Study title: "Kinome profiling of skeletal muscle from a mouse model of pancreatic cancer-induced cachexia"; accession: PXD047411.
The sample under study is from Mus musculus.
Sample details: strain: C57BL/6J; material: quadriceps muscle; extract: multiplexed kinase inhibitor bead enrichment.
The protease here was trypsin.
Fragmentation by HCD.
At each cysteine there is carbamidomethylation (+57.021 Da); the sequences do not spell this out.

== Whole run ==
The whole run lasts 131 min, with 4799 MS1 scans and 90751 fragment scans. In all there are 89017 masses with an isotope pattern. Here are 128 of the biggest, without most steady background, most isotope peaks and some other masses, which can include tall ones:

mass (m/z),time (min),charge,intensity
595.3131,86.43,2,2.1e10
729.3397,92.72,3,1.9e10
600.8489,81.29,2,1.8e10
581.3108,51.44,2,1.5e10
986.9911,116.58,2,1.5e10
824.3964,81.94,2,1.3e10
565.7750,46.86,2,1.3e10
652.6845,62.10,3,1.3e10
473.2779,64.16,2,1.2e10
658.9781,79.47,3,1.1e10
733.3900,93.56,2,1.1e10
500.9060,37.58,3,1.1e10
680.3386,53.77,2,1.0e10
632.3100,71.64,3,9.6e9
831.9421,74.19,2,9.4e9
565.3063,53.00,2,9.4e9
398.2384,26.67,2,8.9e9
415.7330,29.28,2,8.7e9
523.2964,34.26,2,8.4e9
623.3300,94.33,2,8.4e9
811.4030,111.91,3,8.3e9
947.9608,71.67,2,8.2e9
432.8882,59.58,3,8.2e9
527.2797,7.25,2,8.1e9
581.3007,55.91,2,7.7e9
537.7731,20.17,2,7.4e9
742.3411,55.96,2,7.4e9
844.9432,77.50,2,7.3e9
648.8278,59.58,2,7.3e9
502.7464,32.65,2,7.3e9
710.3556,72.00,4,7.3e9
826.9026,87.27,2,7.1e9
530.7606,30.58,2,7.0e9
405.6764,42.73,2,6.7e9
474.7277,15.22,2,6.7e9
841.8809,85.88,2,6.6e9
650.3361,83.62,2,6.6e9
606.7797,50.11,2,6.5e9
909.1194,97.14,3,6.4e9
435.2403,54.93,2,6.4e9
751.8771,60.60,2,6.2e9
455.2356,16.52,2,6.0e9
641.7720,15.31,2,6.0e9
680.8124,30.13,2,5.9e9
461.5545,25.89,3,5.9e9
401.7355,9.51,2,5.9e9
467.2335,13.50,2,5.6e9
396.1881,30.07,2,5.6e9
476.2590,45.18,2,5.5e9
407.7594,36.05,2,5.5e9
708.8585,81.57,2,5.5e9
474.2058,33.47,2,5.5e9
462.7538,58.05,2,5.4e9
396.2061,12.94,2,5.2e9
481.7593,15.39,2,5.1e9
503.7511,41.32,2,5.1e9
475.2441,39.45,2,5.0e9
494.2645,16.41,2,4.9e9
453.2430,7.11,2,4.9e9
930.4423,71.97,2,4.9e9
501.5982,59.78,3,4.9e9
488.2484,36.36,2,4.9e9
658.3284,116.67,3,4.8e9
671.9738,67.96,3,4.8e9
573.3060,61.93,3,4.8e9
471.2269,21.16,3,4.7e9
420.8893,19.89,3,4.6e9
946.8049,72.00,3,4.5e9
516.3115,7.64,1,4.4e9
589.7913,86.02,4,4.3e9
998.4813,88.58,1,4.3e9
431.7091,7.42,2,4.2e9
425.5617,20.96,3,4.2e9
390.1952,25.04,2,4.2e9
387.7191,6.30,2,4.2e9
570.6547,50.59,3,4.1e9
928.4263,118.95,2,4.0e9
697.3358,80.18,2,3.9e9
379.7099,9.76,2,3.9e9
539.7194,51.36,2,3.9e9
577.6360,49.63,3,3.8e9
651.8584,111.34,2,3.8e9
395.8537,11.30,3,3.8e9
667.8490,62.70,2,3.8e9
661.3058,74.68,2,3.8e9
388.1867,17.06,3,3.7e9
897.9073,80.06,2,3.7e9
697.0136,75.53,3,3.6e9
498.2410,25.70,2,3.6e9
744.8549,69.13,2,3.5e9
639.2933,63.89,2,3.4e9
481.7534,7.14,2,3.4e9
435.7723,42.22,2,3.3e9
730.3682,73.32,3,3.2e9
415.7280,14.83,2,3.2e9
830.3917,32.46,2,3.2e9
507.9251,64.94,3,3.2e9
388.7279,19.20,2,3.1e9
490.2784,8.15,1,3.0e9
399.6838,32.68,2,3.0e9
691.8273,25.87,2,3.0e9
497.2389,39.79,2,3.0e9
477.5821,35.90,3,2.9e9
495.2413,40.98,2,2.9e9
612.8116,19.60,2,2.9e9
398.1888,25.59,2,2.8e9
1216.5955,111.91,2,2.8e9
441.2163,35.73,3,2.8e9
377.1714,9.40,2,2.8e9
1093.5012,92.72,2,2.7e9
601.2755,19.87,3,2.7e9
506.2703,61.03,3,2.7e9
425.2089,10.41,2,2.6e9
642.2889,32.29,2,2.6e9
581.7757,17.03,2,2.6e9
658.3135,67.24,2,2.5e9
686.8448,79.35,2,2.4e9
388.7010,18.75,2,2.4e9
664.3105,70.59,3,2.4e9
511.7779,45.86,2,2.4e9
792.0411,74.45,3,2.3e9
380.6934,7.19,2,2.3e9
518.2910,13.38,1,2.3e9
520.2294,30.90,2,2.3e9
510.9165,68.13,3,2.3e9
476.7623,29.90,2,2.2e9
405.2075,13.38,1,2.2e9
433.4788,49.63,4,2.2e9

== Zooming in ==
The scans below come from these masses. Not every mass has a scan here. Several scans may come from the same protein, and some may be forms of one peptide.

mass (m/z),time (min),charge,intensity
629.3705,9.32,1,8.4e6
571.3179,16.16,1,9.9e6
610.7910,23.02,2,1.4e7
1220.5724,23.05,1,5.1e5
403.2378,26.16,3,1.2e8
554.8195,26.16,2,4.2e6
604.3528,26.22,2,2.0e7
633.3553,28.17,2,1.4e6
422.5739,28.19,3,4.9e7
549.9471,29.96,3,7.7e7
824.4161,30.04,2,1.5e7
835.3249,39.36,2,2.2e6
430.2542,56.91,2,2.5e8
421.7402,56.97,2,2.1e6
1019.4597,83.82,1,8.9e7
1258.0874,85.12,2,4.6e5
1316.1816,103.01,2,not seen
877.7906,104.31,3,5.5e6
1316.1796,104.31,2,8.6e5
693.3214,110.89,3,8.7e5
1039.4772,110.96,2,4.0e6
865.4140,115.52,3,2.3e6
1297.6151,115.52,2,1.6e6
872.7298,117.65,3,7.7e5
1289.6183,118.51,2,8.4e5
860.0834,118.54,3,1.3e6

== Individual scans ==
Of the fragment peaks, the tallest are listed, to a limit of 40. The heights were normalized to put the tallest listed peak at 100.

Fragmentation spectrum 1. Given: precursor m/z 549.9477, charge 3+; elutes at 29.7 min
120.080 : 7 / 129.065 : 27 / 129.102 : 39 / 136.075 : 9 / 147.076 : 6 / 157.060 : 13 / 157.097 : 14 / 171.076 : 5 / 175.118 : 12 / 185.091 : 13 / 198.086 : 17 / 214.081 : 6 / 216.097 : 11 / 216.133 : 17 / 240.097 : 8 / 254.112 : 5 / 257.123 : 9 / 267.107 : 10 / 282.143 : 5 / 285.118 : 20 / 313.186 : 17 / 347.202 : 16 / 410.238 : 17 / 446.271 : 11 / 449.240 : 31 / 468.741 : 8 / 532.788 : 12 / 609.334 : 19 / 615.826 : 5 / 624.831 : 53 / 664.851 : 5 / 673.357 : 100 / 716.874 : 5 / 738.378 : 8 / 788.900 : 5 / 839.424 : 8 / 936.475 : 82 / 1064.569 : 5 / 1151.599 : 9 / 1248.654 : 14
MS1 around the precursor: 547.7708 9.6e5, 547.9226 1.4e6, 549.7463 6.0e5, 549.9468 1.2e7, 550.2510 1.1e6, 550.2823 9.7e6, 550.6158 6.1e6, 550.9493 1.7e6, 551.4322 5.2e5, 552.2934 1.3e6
Top hit: AGSSPPSKPTEYVTAR 0.99
Labelled peaks:
mz,ion
673.357,y12++
936.475,y8
624.831,y11++
129.065,b2
285.118,b4-H2O
609.334,y5
198.086,b3-H2O
410.238,internal-PPSK
313.186,internal-PSK
216.133,internal-SK
347.202,y3
157.097,internal-SP-CO
1248.654,y11
185.091,internal-SP
532.788,y9++
175.118,y1
216.097,b3
446.271,y4
1151.599,y10
136.075,imm(Y)
738.378,y6
839.424,y7
468.741,y8++
788.900,y15++
1064.569,y9
615.826,y11-H2O++
716.874,y13++
282.143,internal-SPP

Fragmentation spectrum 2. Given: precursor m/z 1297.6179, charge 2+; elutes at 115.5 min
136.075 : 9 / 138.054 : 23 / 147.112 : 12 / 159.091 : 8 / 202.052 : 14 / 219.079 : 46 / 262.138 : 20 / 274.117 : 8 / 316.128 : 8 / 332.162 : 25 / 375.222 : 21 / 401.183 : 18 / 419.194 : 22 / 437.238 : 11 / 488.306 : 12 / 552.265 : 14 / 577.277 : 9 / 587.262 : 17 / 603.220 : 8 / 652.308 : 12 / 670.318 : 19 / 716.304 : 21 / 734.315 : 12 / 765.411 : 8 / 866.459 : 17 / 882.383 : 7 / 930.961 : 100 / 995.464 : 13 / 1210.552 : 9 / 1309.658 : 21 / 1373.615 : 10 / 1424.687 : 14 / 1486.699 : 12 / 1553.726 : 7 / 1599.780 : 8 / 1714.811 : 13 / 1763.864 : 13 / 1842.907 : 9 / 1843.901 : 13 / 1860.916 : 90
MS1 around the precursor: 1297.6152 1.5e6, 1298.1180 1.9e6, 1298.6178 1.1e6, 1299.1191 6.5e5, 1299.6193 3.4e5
Top hit: AM(ox)LSWEPPLEDGGSEITNYIIDK 0.99
Labelled peaks:
mz,ion
930.961,y17++
1860.916,y17
219.079,b2
332.162,b3
419.194,b4
375.222,y3
1309.658,y12
716.304,b6-H2O
262.138,y2
670.318,b6-CH4SO
401.183,b4-H2O
587.262,b5-H2O
866.459,y7
552.265,internal-PPLED
1424.687,y13
1763.864,y16
1843.901,y17-NH3
734.315,b6
488.306,y4
147.112,y1
437.238,internal-EPPL
1842.907,y17-H2O
136.075,imm(Y)
159.091,imm(W)
274.117,internal-SW
316.128,internal-WE
765.411,y6
1553.726,y14

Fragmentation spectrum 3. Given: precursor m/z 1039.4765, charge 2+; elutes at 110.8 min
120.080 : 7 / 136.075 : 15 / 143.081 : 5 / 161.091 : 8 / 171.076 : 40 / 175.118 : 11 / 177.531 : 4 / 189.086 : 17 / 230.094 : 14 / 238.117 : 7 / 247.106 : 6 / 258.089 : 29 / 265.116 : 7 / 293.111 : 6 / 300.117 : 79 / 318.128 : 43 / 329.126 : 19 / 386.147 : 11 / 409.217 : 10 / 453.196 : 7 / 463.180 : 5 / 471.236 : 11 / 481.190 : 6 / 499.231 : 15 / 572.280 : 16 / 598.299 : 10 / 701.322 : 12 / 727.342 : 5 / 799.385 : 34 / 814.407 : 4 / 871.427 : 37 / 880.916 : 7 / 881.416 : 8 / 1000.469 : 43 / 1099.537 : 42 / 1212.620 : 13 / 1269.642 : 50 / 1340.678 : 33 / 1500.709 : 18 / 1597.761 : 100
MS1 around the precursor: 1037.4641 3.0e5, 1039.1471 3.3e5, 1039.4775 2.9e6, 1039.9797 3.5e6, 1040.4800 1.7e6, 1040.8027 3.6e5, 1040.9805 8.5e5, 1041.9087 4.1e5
Top hit: STEYPCAGLVEGLEYSFR 0.99
Labelled peaks:
mz,ion
1597.761,y14
300.117,b3-H2O
1269.642,y11
1000.469,y8
318.128,b3
1099.537,y9
171.076,b2-H2O
871.427,y7
799.385,y14++
1340.678,y12
258.089,internal-PC
329.126,internal-PCA
1500.709,y13
189.086,b2
572.280,y4
499.231,internal-PCAGL
136.075,imm(Y)
230.094,internal-PC-CO
1212.620,y10
701.322,y5
386.147,internal-PCAG
175.118,y1
598.299,y10-NH3++
409.217,y3
881.416,y15++ M+1
161.091,a2
453.196,a4
880.916,y15++
120.080,imm(F)
265.116,internal-EY-CO
481.190,b4
293.111,internal-EY
463.180,b4-H2O
814.407,y6

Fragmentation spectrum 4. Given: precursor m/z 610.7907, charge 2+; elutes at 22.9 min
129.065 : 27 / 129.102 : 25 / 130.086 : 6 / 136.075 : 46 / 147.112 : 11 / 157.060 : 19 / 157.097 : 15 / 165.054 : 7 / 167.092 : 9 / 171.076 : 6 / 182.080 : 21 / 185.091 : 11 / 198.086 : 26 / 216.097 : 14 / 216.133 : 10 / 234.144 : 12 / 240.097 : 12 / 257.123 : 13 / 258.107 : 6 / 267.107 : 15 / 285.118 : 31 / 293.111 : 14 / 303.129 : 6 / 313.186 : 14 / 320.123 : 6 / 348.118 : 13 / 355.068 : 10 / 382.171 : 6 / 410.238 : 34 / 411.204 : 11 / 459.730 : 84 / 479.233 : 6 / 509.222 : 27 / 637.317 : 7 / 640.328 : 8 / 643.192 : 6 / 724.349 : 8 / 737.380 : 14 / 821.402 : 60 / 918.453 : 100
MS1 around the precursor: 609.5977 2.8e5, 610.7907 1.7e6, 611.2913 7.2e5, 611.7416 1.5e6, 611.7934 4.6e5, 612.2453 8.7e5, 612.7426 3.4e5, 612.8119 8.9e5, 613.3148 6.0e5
Against scan 1, the neutral mass is about 427.25 Da lighter. The peaks in common include that scan's b2 and b3. Shifted by that mass: scan 1's y5 to 182.080 (y1 here), y8 to 509.222 (y4 here), y9 to 637.317 (y5 here), y10 to 724.349 (y6 here), y11 to 821.402 (y7 here).
Top hit: AGSSPPSKPTEY 0.99
Labelled peaks:
mz,ion
918.453,y8
459.730,y8++
821.402,y7
136.075,imm(Y)
410.238,internal-PPSK
285.118,b4-H2O
509.222,y4
129.065,b2
198.086,b3-H2O
182.080,y1
157.097,internal-SP-CO
216.097,b3
293.111,y2-H2O
313.186,internal-PSK
411.204,y7++
185.091,internal-SP
216.133,internal-SK
724.349,y6
640.328,internal-PSKPTE
637.317,y5
382.171,b5-H2O
303.129,b4

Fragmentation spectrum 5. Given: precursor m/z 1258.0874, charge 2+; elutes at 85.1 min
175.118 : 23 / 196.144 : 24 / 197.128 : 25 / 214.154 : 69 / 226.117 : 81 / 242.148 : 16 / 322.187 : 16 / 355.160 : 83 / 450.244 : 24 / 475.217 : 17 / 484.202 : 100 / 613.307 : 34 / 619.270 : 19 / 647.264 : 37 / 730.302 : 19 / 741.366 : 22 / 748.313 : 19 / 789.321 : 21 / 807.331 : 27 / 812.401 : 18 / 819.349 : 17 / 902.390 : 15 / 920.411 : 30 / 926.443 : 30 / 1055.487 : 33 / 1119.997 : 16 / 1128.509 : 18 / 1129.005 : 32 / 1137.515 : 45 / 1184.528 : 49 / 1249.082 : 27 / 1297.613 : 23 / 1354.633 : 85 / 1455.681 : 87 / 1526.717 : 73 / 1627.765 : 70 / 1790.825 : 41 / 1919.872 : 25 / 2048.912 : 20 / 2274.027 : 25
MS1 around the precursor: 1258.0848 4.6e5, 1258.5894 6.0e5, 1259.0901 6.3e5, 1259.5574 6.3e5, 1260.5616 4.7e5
Top hit: QIPQEEYTATGLEENAQYQFR 0.99
Labelled peaks:
mz,ion
484.202,internal-PQEE
1455.681,y12
1354.633,y11
355.160,internal-PQE
226.117,internal-PQ
1526.717,y13
1627.765,y14
214.154,a2
1184.528,y9
1137.515,y19++
1790.825,y15
647.264,internal-PQEEY
613.307,y4
1055.487,y8
1129.005,y19-NH3++
926.443,y7
1249.082,precursor-H2O++
1919.872,y16
2274.027,y19
450.244,y3
1297.613,y10
175.118,y1
741.366,y5
2048.912,y17
748.313,internal-PQEEYT
1128.509,y19-H2O++
812.401,y6
242.148,b2
322.187,y2

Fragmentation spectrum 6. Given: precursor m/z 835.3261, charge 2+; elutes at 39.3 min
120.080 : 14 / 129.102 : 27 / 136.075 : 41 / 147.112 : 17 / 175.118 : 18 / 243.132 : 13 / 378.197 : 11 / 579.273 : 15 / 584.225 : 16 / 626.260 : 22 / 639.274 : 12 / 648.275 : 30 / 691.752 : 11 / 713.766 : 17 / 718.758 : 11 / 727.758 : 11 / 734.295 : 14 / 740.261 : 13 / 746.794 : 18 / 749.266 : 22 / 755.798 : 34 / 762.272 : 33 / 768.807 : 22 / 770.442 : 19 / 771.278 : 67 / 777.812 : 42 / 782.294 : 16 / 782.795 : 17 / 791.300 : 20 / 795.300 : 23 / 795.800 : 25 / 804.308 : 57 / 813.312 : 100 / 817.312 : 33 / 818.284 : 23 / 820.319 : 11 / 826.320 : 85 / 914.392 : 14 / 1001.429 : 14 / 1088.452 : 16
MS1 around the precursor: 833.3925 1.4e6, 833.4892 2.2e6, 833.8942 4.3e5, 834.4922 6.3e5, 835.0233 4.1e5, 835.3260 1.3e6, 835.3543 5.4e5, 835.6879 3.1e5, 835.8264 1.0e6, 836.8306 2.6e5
Top hit: DSGDYTITAENSSGSK with a calcium ion in place of two protons (+37.947 Da); the site is not settled 0.40
Labelled peaks:
mz,ion
826.320,precursor-H2O++
777.812,y15++
136.075,imm(Y)
648.275,y12++
129.102,y1-H2O
768.807,y15-H2O++
147.112,y1
579.273,y6
734.295,y14++
639.274,y12-H2O++
378.197,y4

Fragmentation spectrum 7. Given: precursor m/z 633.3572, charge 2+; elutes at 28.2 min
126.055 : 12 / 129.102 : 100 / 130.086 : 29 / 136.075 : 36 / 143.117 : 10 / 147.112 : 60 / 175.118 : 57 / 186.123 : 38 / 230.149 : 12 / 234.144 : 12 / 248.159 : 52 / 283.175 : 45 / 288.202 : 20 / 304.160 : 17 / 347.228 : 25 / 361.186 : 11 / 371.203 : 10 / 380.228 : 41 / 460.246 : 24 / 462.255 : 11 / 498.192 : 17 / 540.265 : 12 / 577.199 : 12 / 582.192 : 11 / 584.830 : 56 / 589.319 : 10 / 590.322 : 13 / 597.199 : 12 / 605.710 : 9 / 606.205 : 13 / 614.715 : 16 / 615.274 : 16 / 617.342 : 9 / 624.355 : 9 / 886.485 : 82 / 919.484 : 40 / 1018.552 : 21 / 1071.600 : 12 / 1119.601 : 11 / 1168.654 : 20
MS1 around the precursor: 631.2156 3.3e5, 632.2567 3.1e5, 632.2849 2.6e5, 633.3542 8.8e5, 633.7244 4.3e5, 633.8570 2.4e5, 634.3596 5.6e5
Top hit: PPGKPEVVDVTK 0.99
Labelled peaks:
mz,ion
129.102,y1-H2O
886.485,y8
147.112,y1
584.830,y11++
248.159,y2
283.175,internal-PGK
380.228,b4
919.484,b9
186.123,internal-GK
130.086,y1-NH3
347.228,y3
460.246,b9++
1018.552,b10
1168.654,y11
540.265,internal-PEVVD
1071.600,y10
230.149,y2-H2O
462.255,y4
1119.601,b11
624.355,precursor-H2O++

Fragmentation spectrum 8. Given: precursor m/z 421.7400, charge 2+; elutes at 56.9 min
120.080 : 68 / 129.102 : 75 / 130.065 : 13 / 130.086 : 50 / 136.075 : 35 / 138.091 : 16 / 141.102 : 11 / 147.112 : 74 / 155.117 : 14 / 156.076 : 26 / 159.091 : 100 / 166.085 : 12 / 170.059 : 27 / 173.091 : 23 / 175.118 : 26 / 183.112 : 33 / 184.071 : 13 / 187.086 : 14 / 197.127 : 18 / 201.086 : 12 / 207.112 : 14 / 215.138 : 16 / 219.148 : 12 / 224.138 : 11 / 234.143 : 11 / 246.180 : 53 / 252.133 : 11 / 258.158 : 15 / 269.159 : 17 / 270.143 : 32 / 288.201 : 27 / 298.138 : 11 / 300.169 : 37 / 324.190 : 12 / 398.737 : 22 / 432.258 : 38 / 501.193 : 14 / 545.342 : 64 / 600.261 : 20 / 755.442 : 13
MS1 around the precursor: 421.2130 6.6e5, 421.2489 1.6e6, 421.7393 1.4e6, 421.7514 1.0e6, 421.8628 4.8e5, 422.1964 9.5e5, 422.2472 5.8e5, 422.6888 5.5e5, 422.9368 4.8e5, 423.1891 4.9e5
Top hit: N(-nh3)SLLWVK 0.30; alternatively N(-nh3)SILWVK 0.30
Labelled peaks (best match):
mz,ion
159.091,imm(W)
129.102,y1-H2O
147.112,y1
545.342,y4
246.180,y2
130.086,y1-NH3
432.258,y3
270.143,a3
298.138,b3

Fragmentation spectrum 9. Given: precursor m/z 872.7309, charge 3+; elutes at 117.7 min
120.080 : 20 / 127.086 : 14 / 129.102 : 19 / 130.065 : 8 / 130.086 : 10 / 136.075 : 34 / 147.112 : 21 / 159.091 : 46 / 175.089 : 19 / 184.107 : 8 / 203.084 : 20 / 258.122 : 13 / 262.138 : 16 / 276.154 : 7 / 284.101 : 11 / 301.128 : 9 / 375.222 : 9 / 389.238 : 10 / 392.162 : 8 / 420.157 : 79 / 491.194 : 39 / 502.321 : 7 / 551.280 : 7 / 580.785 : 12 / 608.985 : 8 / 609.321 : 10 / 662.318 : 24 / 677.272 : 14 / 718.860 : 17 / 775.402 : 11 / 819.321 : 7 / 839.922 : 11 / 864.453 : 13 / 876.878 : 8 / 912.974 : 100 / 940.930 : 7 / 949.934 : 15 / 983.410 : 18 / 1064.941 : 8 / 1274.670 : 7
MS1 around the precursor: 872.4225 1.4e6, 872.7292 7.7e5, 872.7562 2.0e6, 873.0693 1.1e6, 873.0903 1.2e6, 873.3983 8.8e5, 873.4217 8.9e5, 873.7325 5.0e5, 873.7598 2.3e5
Top hit: AMLSWEPPLEDGGSEITNYIIDK with a calcium ion in place of two protons (+37.947 Da) (unlocalised) 0.40
Labelled peaks:
mz,ion
159.091,imm(W)
136.075,imm(Y)
147.112,y1
203.084,b2
175.089,a2
129.102,y1-H2O
262.138,y2
949.934,y17++
130.086,y1-NH3
375.222,y3
940.930,y17-H2O++

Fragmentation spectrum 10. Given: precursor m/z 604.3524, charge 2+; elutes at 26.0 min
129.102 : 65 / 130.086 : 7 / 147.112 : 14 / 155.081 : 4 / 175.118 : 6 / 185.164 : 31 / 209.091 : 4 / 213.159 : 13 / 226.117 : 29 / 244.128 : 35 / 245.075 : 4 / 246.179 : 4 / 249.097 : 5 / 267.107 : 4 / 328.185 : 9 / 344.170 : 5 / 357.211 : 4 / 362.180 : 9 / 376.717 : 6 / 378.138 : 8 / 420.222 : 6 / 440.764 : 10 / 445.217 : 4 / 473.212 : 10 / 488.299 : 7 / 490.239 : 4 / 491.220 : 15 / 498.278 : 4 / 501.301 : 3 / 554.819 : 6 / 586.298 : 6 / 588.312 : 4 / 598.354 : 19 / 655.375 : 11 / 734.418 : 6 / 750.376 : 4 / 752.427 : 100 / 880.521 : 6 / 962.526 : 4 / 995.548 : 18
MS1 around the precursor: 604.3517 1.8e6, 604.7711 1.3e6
Top hit: VLDKPGPPASVK 0.99
Labelled peaks:
mz,ion
752.427,y8
129.102,y1-H2O
244.128,internal-DK
185.164,a2
598.354,y6
995.548,y10
147.112,y1
213.159,b2
655.375,y7
440.764,y9++
328.185,b3
130.086,y1-NH3
554.819,y11++
880.521,y9
376.717,y8++
420.222,internal-PGPPA
734.418,y8-H2O
962.526,b10
498.278,y10++
357.211,internal-LDK
155.081,internal-PG
246.179,y2
501.301,y5

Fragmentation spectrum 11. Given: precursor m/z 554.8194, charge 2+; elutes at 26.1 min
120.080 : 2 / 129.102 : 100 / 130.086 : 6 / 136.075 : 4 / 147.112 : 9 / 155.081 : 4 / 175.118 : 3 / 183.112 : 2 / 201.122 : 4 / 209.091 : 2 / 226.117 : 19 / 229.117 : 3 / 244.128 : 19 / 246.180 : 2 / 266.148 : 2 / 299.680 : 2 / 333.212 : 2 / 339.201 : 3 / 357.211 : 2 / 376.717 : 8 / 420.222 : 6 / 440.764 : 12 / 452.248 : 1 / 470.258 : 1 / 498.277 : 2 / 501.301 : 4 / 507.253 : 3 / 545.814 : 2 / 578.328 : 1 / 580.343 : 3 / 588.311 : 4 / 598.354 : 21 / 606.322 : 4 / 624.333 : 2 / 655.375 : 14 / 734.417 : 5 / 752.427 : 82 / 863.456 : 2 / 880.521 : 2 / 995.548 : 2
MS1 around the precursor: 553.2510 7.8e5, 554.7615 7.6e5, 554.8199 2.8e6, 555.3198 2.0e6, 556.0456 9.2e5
Compared with scan 10, the neutral mass is about 99.07 Da lighter. Shared peaks include that scan's y6, y7, y8, y8++, y9, y9++, y10 and y10++. Moved by the same mass: that scan's b3 to 229.117 (b2 here), b10 to 863.456 (b9 here).
Top hit: LDKPGPPASVK 0.99
Labelled peaks:
mz,ion
129.102,y1-H2O
752.427,y8
598.354,y6
244.128,internal-DK
655.375,y7
440.764,y9++
147.112,y1
376.717,y8++
420.222,internal-PGPPA
130.086,y1-NH3
734.417,y8-H2O
155.081,internal-PG
201.122,a2
501.301,y5
507.253,internal-PGPPAS
229.117,b2
339.201,b3-H2O
580.343,y6-H2O
880.521,y9
266.148,internal-PPA
995.548,y10
498.277,y10++
333.212,y3
545.814,precursor-H2O++
246.180,y2
299.680,y6++
357.211,b3
863.456,b9
452.248,internal-PPASV

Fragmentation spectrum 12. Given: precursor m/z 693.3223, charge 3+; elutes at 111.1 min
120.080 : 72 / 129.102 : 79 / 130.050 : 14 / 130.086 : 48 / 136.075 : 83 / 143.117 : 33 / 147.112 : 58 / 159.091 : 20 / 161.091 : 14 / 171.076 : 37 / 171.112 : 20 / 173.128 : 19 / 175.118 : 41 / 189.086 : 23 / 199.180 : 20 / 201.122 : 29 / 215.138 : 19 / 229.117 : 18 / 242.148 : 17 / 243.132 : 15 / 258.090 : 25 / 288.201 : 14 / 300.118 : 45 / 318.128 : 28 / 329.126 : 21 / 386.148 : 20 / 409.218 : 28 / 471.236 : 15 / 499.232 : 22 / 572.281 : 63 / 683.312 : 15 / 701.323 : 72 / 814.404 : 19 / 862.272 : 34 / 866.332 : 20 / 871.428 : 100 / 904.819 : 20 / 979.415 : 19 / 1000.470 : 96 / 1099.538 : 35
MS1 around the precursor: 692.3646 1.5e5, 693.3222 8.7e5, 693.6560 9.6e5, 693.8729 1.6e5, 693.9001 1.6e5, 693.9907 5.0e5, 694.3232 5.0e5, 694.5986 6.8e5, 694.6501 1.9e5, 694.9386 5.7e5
Same neutral mass as scan 3, at another charge and at about the same time. Recurring here: scan 3's y1, y3, y4, y5, y6, y7, y8 and y9.
Top hit: STEYPCAGLVEGLEYSFR 0.99
Labelled peaks:
mz,ion
871.428,y7
1000.470,y8
136.075,imm(Y)
701.323,y5
120.080,imm(F)
572.281,y4
300.118,b3-H2O
175.118,y1
171.076,b2-H2O
1099.538,y9
143.117,internal-GL-CO
201.122,internal-VE-CO
409.218,y3
318.128,b3
258.090,internal-PC
189.086,b2
499.232,internal-PCAGL
329.126,internal-PCA
386.148,internal-PCAG
866.332,b8
171.112,internal-GL
215.138,internal-LE-CO
979.415,b9
814.404,y6
229.117,internal-VE
242.148,internal-AGL
683.312,y5-H2O
243.132,internal-LE
161.091,a2

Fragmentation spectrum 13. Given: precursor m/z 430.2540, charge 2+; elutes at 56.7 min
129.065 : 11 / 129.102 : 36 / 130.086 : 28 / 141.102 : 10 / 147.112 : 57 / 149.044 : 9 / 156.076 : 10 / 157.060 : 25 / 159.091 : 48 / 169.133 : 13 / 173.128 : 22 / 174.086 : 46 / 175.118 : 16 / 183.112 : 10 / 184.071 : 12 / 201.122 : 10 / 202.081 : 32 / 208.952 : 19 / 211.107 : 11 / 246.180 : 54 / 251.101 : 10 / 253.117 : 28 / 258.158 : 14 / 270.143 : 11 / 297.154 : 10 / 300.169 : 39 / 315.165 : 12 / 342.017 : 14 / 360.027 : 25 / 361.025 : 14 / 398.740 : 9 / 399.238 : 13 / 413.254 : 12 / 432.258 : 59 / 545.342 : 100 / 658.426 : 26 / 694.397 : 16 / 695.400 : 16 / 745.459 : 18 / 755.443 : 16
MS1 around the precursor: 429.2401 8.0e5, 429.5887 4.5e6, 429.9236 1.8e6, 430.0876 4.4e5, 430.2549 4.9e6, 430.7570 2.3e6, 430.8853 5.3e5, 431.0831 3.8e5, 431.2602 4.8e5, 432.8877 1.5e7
Top hit: NSLLWVK 0.50; alternatively NSILWVK 0.50
Labelled peaks (best match):
mz,ion
545.342,y4
432.258,y3
147.112,y1
246.180,y2
159.091,imm(W)
174.086,a2
300.169,internal-LW
129.102,y1-H2O
202.081,b2
130.086,y1-NH3
658.426,y5
173.128,internal-SL-CO
745.459,y6
399.238,internal-LWV
184.071,b2-H2O
413.254,internal-LLW
315.165,b3
297.154,b3-H2O
183.112,internal-SL-H2O
201.122,internal-SL

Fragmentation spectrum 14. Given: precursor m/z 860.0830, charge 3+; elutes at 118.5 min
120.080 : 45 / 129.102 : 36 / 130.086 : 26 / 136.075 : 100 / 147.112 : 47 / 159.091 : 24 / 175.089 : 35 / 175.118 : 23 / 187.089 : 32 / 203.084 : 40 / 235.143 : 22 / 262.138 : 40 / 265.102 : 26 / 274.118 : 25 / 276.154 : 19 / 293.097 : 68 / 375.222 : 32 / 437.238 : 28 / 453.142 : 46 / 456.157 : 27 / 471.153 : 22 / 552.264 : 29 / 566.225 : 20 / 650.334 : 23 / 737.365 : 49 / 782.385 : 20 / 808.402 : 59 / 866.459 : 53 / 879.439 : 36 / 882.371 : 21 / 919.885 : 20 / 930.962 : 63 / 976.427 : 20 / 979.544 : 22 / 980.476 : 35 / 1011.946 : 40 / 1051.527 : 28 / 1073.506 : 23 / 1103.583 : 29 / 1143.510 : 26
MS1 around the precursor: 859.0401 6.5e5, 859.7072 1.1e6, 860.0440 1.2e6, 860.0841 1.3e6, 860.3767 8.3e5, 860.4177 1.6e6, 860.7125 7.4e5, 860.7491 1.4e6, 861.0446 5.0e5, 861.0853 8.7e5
Against scan 2, this peptide measures about 15.99 Da lighter. Recurring here: scan 2's y1, y2, y3, y7 and y17++. Moved by the same mass: that scan's b2 to 203.084.
Top hit: AMLSWEPPLEDGGSEITNYIIDK 0.90
Labelled peaks:
mz,ion
136.075,imm(Y)
930.962,y17++
866.459,y7
147.112,y1
203.084,b2
262.138,y2
129.102,y1-H2O
175.089,a2
375.222,y3
552.264,internal-PPLED
437.238,internal-EPPL
130.086,y1-NH3
159.091,imm(W)
979.544,y8

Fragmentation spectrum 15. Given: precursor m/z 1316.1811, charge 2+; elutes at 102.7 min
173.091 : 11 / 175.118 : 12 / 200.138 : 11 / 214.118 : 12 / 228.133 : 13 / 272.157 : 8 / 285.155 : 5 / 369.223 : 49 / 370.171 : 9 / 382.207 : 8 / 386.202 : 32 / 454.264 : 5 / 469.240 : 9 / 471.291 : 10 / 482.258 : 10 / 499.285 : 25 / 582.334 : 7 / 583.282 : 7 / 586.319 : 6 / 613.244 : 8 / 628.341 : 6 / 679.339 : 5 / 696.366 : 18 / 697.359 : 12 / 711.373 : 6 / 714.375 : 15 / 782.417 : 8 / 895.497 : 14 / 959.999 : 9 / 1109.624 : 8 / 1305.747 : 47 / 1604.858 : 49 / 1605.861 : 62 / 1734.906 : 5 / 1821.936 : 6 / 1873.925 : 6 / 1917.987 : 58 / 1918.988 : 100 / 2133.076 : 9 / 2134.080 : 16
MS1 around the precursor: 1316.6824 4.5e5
Top hit: TAVNISQPSEPSDPVTILAENVPPR 0.99
Labelled peaks:
mz,ion
1918.988,y18 M+1
1605.861,y15 M+1
1917.987,y18
1604.858,y15
369.223,y3
1305.747,y12
386.202,b4
499.285,b5
696.366,b7-H2O
2134.080,y20 M+1
714.375,b7
895.497,y8
228.133,internal-NI
214.118,internal-VN
175.118,y1
173.091,b2
200.138,internal-NI-CO
482.258,b5-NH3
471.291,a5
2133.076,y20
1109.624,y10
613.244,internal-PSEPSD
272.157,b3
782.417,y7
582.334,y5
711.373,y6
586.319,b6
285.155,internal-AVN

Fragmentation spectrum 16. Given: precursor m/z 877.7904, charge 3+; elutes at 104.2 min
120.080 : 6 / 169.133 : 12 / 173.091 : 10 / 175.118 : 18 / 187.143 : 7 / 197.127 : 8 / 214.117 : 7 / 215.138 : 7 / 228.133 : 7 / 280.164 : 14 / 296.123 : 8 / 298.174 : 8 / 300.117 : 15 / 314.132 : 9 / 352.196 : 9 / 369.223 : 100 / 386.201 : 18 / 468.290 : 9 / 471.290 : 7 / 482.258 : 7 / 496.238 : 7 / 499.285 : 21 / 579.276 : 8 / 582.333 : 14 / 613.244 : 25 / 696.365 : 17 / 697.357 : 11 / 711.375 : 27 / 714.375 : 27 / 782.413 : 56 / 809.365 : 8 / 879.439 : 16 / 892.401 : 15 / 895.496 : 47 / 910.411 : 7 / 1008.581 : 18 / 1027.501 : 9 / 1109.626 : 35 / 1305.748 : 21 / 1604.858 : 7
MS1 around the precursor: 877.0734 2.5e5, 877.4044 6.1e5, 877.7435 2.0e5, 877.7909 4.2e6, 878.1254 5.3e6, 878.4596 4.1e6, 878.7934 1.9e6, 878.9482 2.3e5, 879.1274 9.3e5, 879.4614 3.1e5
The same neutral mass as scan 15, at another charge. The peaks in common include scan 15's y3, y5, y6, y7, y8, y10, y12 and y15.
Top hit: TAVNISQPSEPSDPVTILAENVPPR 0.99
Labelled peaks:
mz,ion
369.223,y3
782.413,y7
895.496,y8
1109.626,y10
714.375,b7
711.375,y6
613.244,internal-PSEPSD
1305.748,y12
499.285,b5
386.201,b4
175.118,y1
1008.581,y9
696.365,b7-H2O
300.117,internal-PSD
582.333,y5
280.164,internal-PVT-H2O
169.133,internal-PV-CO
173.091,b2
1027.501,b10
352.196,y3-NH3
314.132,internal-PSE
468.290,y4
296.123,internal-PSE-H2O
298.174,internal-PVT
197.127,internal-PV
482.258,b5-NH3
1604.858,y15
496.238,internal-PSDPV
228.133,internal-NI
471.290,a5
187.143,internal-TI-CO
215.138,internal-TI
214.117,internal-VN

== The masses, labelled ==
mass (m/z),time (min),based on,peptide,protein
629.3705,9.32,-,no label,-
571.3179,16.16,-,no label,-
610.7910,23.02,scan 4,AGSSPPSKPTEY,Ttn
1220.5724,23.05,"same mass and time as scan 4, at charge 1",AGSSPPSKPTEY,Ttn
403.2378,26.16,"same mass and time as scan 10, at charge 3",VLDKPGPPASVK,Ttn
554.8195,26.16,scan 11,LDKPGPPASVK,Ttn
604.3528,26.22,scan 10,VLDKPGPPASVK,Ttn
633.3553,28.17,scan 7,PPGKPEVVDVTK,Ttn
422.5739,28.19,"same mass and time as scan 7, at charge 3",PPGKPEVVDVTK,Ttn
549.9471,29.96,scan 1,AGSSPPSKPTEYVTAR,Ttn
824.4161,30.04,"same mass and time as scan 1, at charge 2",AGSSPPSKPTEYVTAR,Ttn
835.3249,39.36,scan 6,"DSGDYTITAENSSGSK, carrying a calcium ion in place of two protons (+37.947 Da) at an undetermined site (only a guess)","Ttn, if the peptide is right"
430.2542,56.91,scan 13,NSLLWVK (I or L uncertain),Ttn (or a close relative)
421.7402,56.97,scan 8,N(-nh3)SLLWVK (only a guess),"Ttn (or a close relative), if the peptide is right"
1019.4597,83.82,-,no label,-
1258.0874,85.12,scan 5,QIPQEEYTATGLEENAQYQFR,Ttn
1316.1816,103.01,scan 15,TAVNISQPSEPSDPVTILAENVPPR,Ttn
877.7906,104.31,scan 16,TAVNISQPSEPSDPVTILAENVPPR,Ttn
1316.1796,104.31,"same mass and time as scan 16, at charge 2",TAVNISQPSEPSDPVTILAENVPPR,Ttn
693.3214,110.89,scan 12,STEYPCAGLVEGLEYSFR,Ttn
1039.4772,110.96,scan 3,STEYPCAGLVEGLEYSFR,Ttn
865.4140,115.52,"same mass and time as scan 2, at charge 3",AM(ox)LSWEPPLEDGGSEITNYIIDK,Ttn
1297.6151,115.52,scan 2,AM(ox)LSWEPPLEDGGSEITNYIIDK,Ttn
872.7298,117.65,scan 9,AMLSWEPPLEDGGSEITNYIIDK + a calcium ion in place of two protons (+37.947 Da) (site open) (only a guess),"Ttn, if the peptide is right"
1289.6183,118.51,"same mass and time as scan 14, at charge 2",AMLSWEPPLEDGGSEITNYIIDK,Ttn
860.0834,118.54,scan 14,AMLSWEPPLEDGGSEITNYIIDK,Ttn

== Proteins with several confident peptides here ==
- Scans 1, 2, 3, 4, 5, 7, 10, 11, 12, 13, 14, 15 and 16: 10 peptides of Titin (Ttn, A2ASS6). These scans cover residues 20923-20929, 20937-20954, 20961-20976, 20981-20992, 21034-21054, 21059-21083, 21174-21185 and 21194-21216 of its 35213 residues. 1 of the peptides could also come from a close relative. Scans 6, 8 and 9 may belong here too.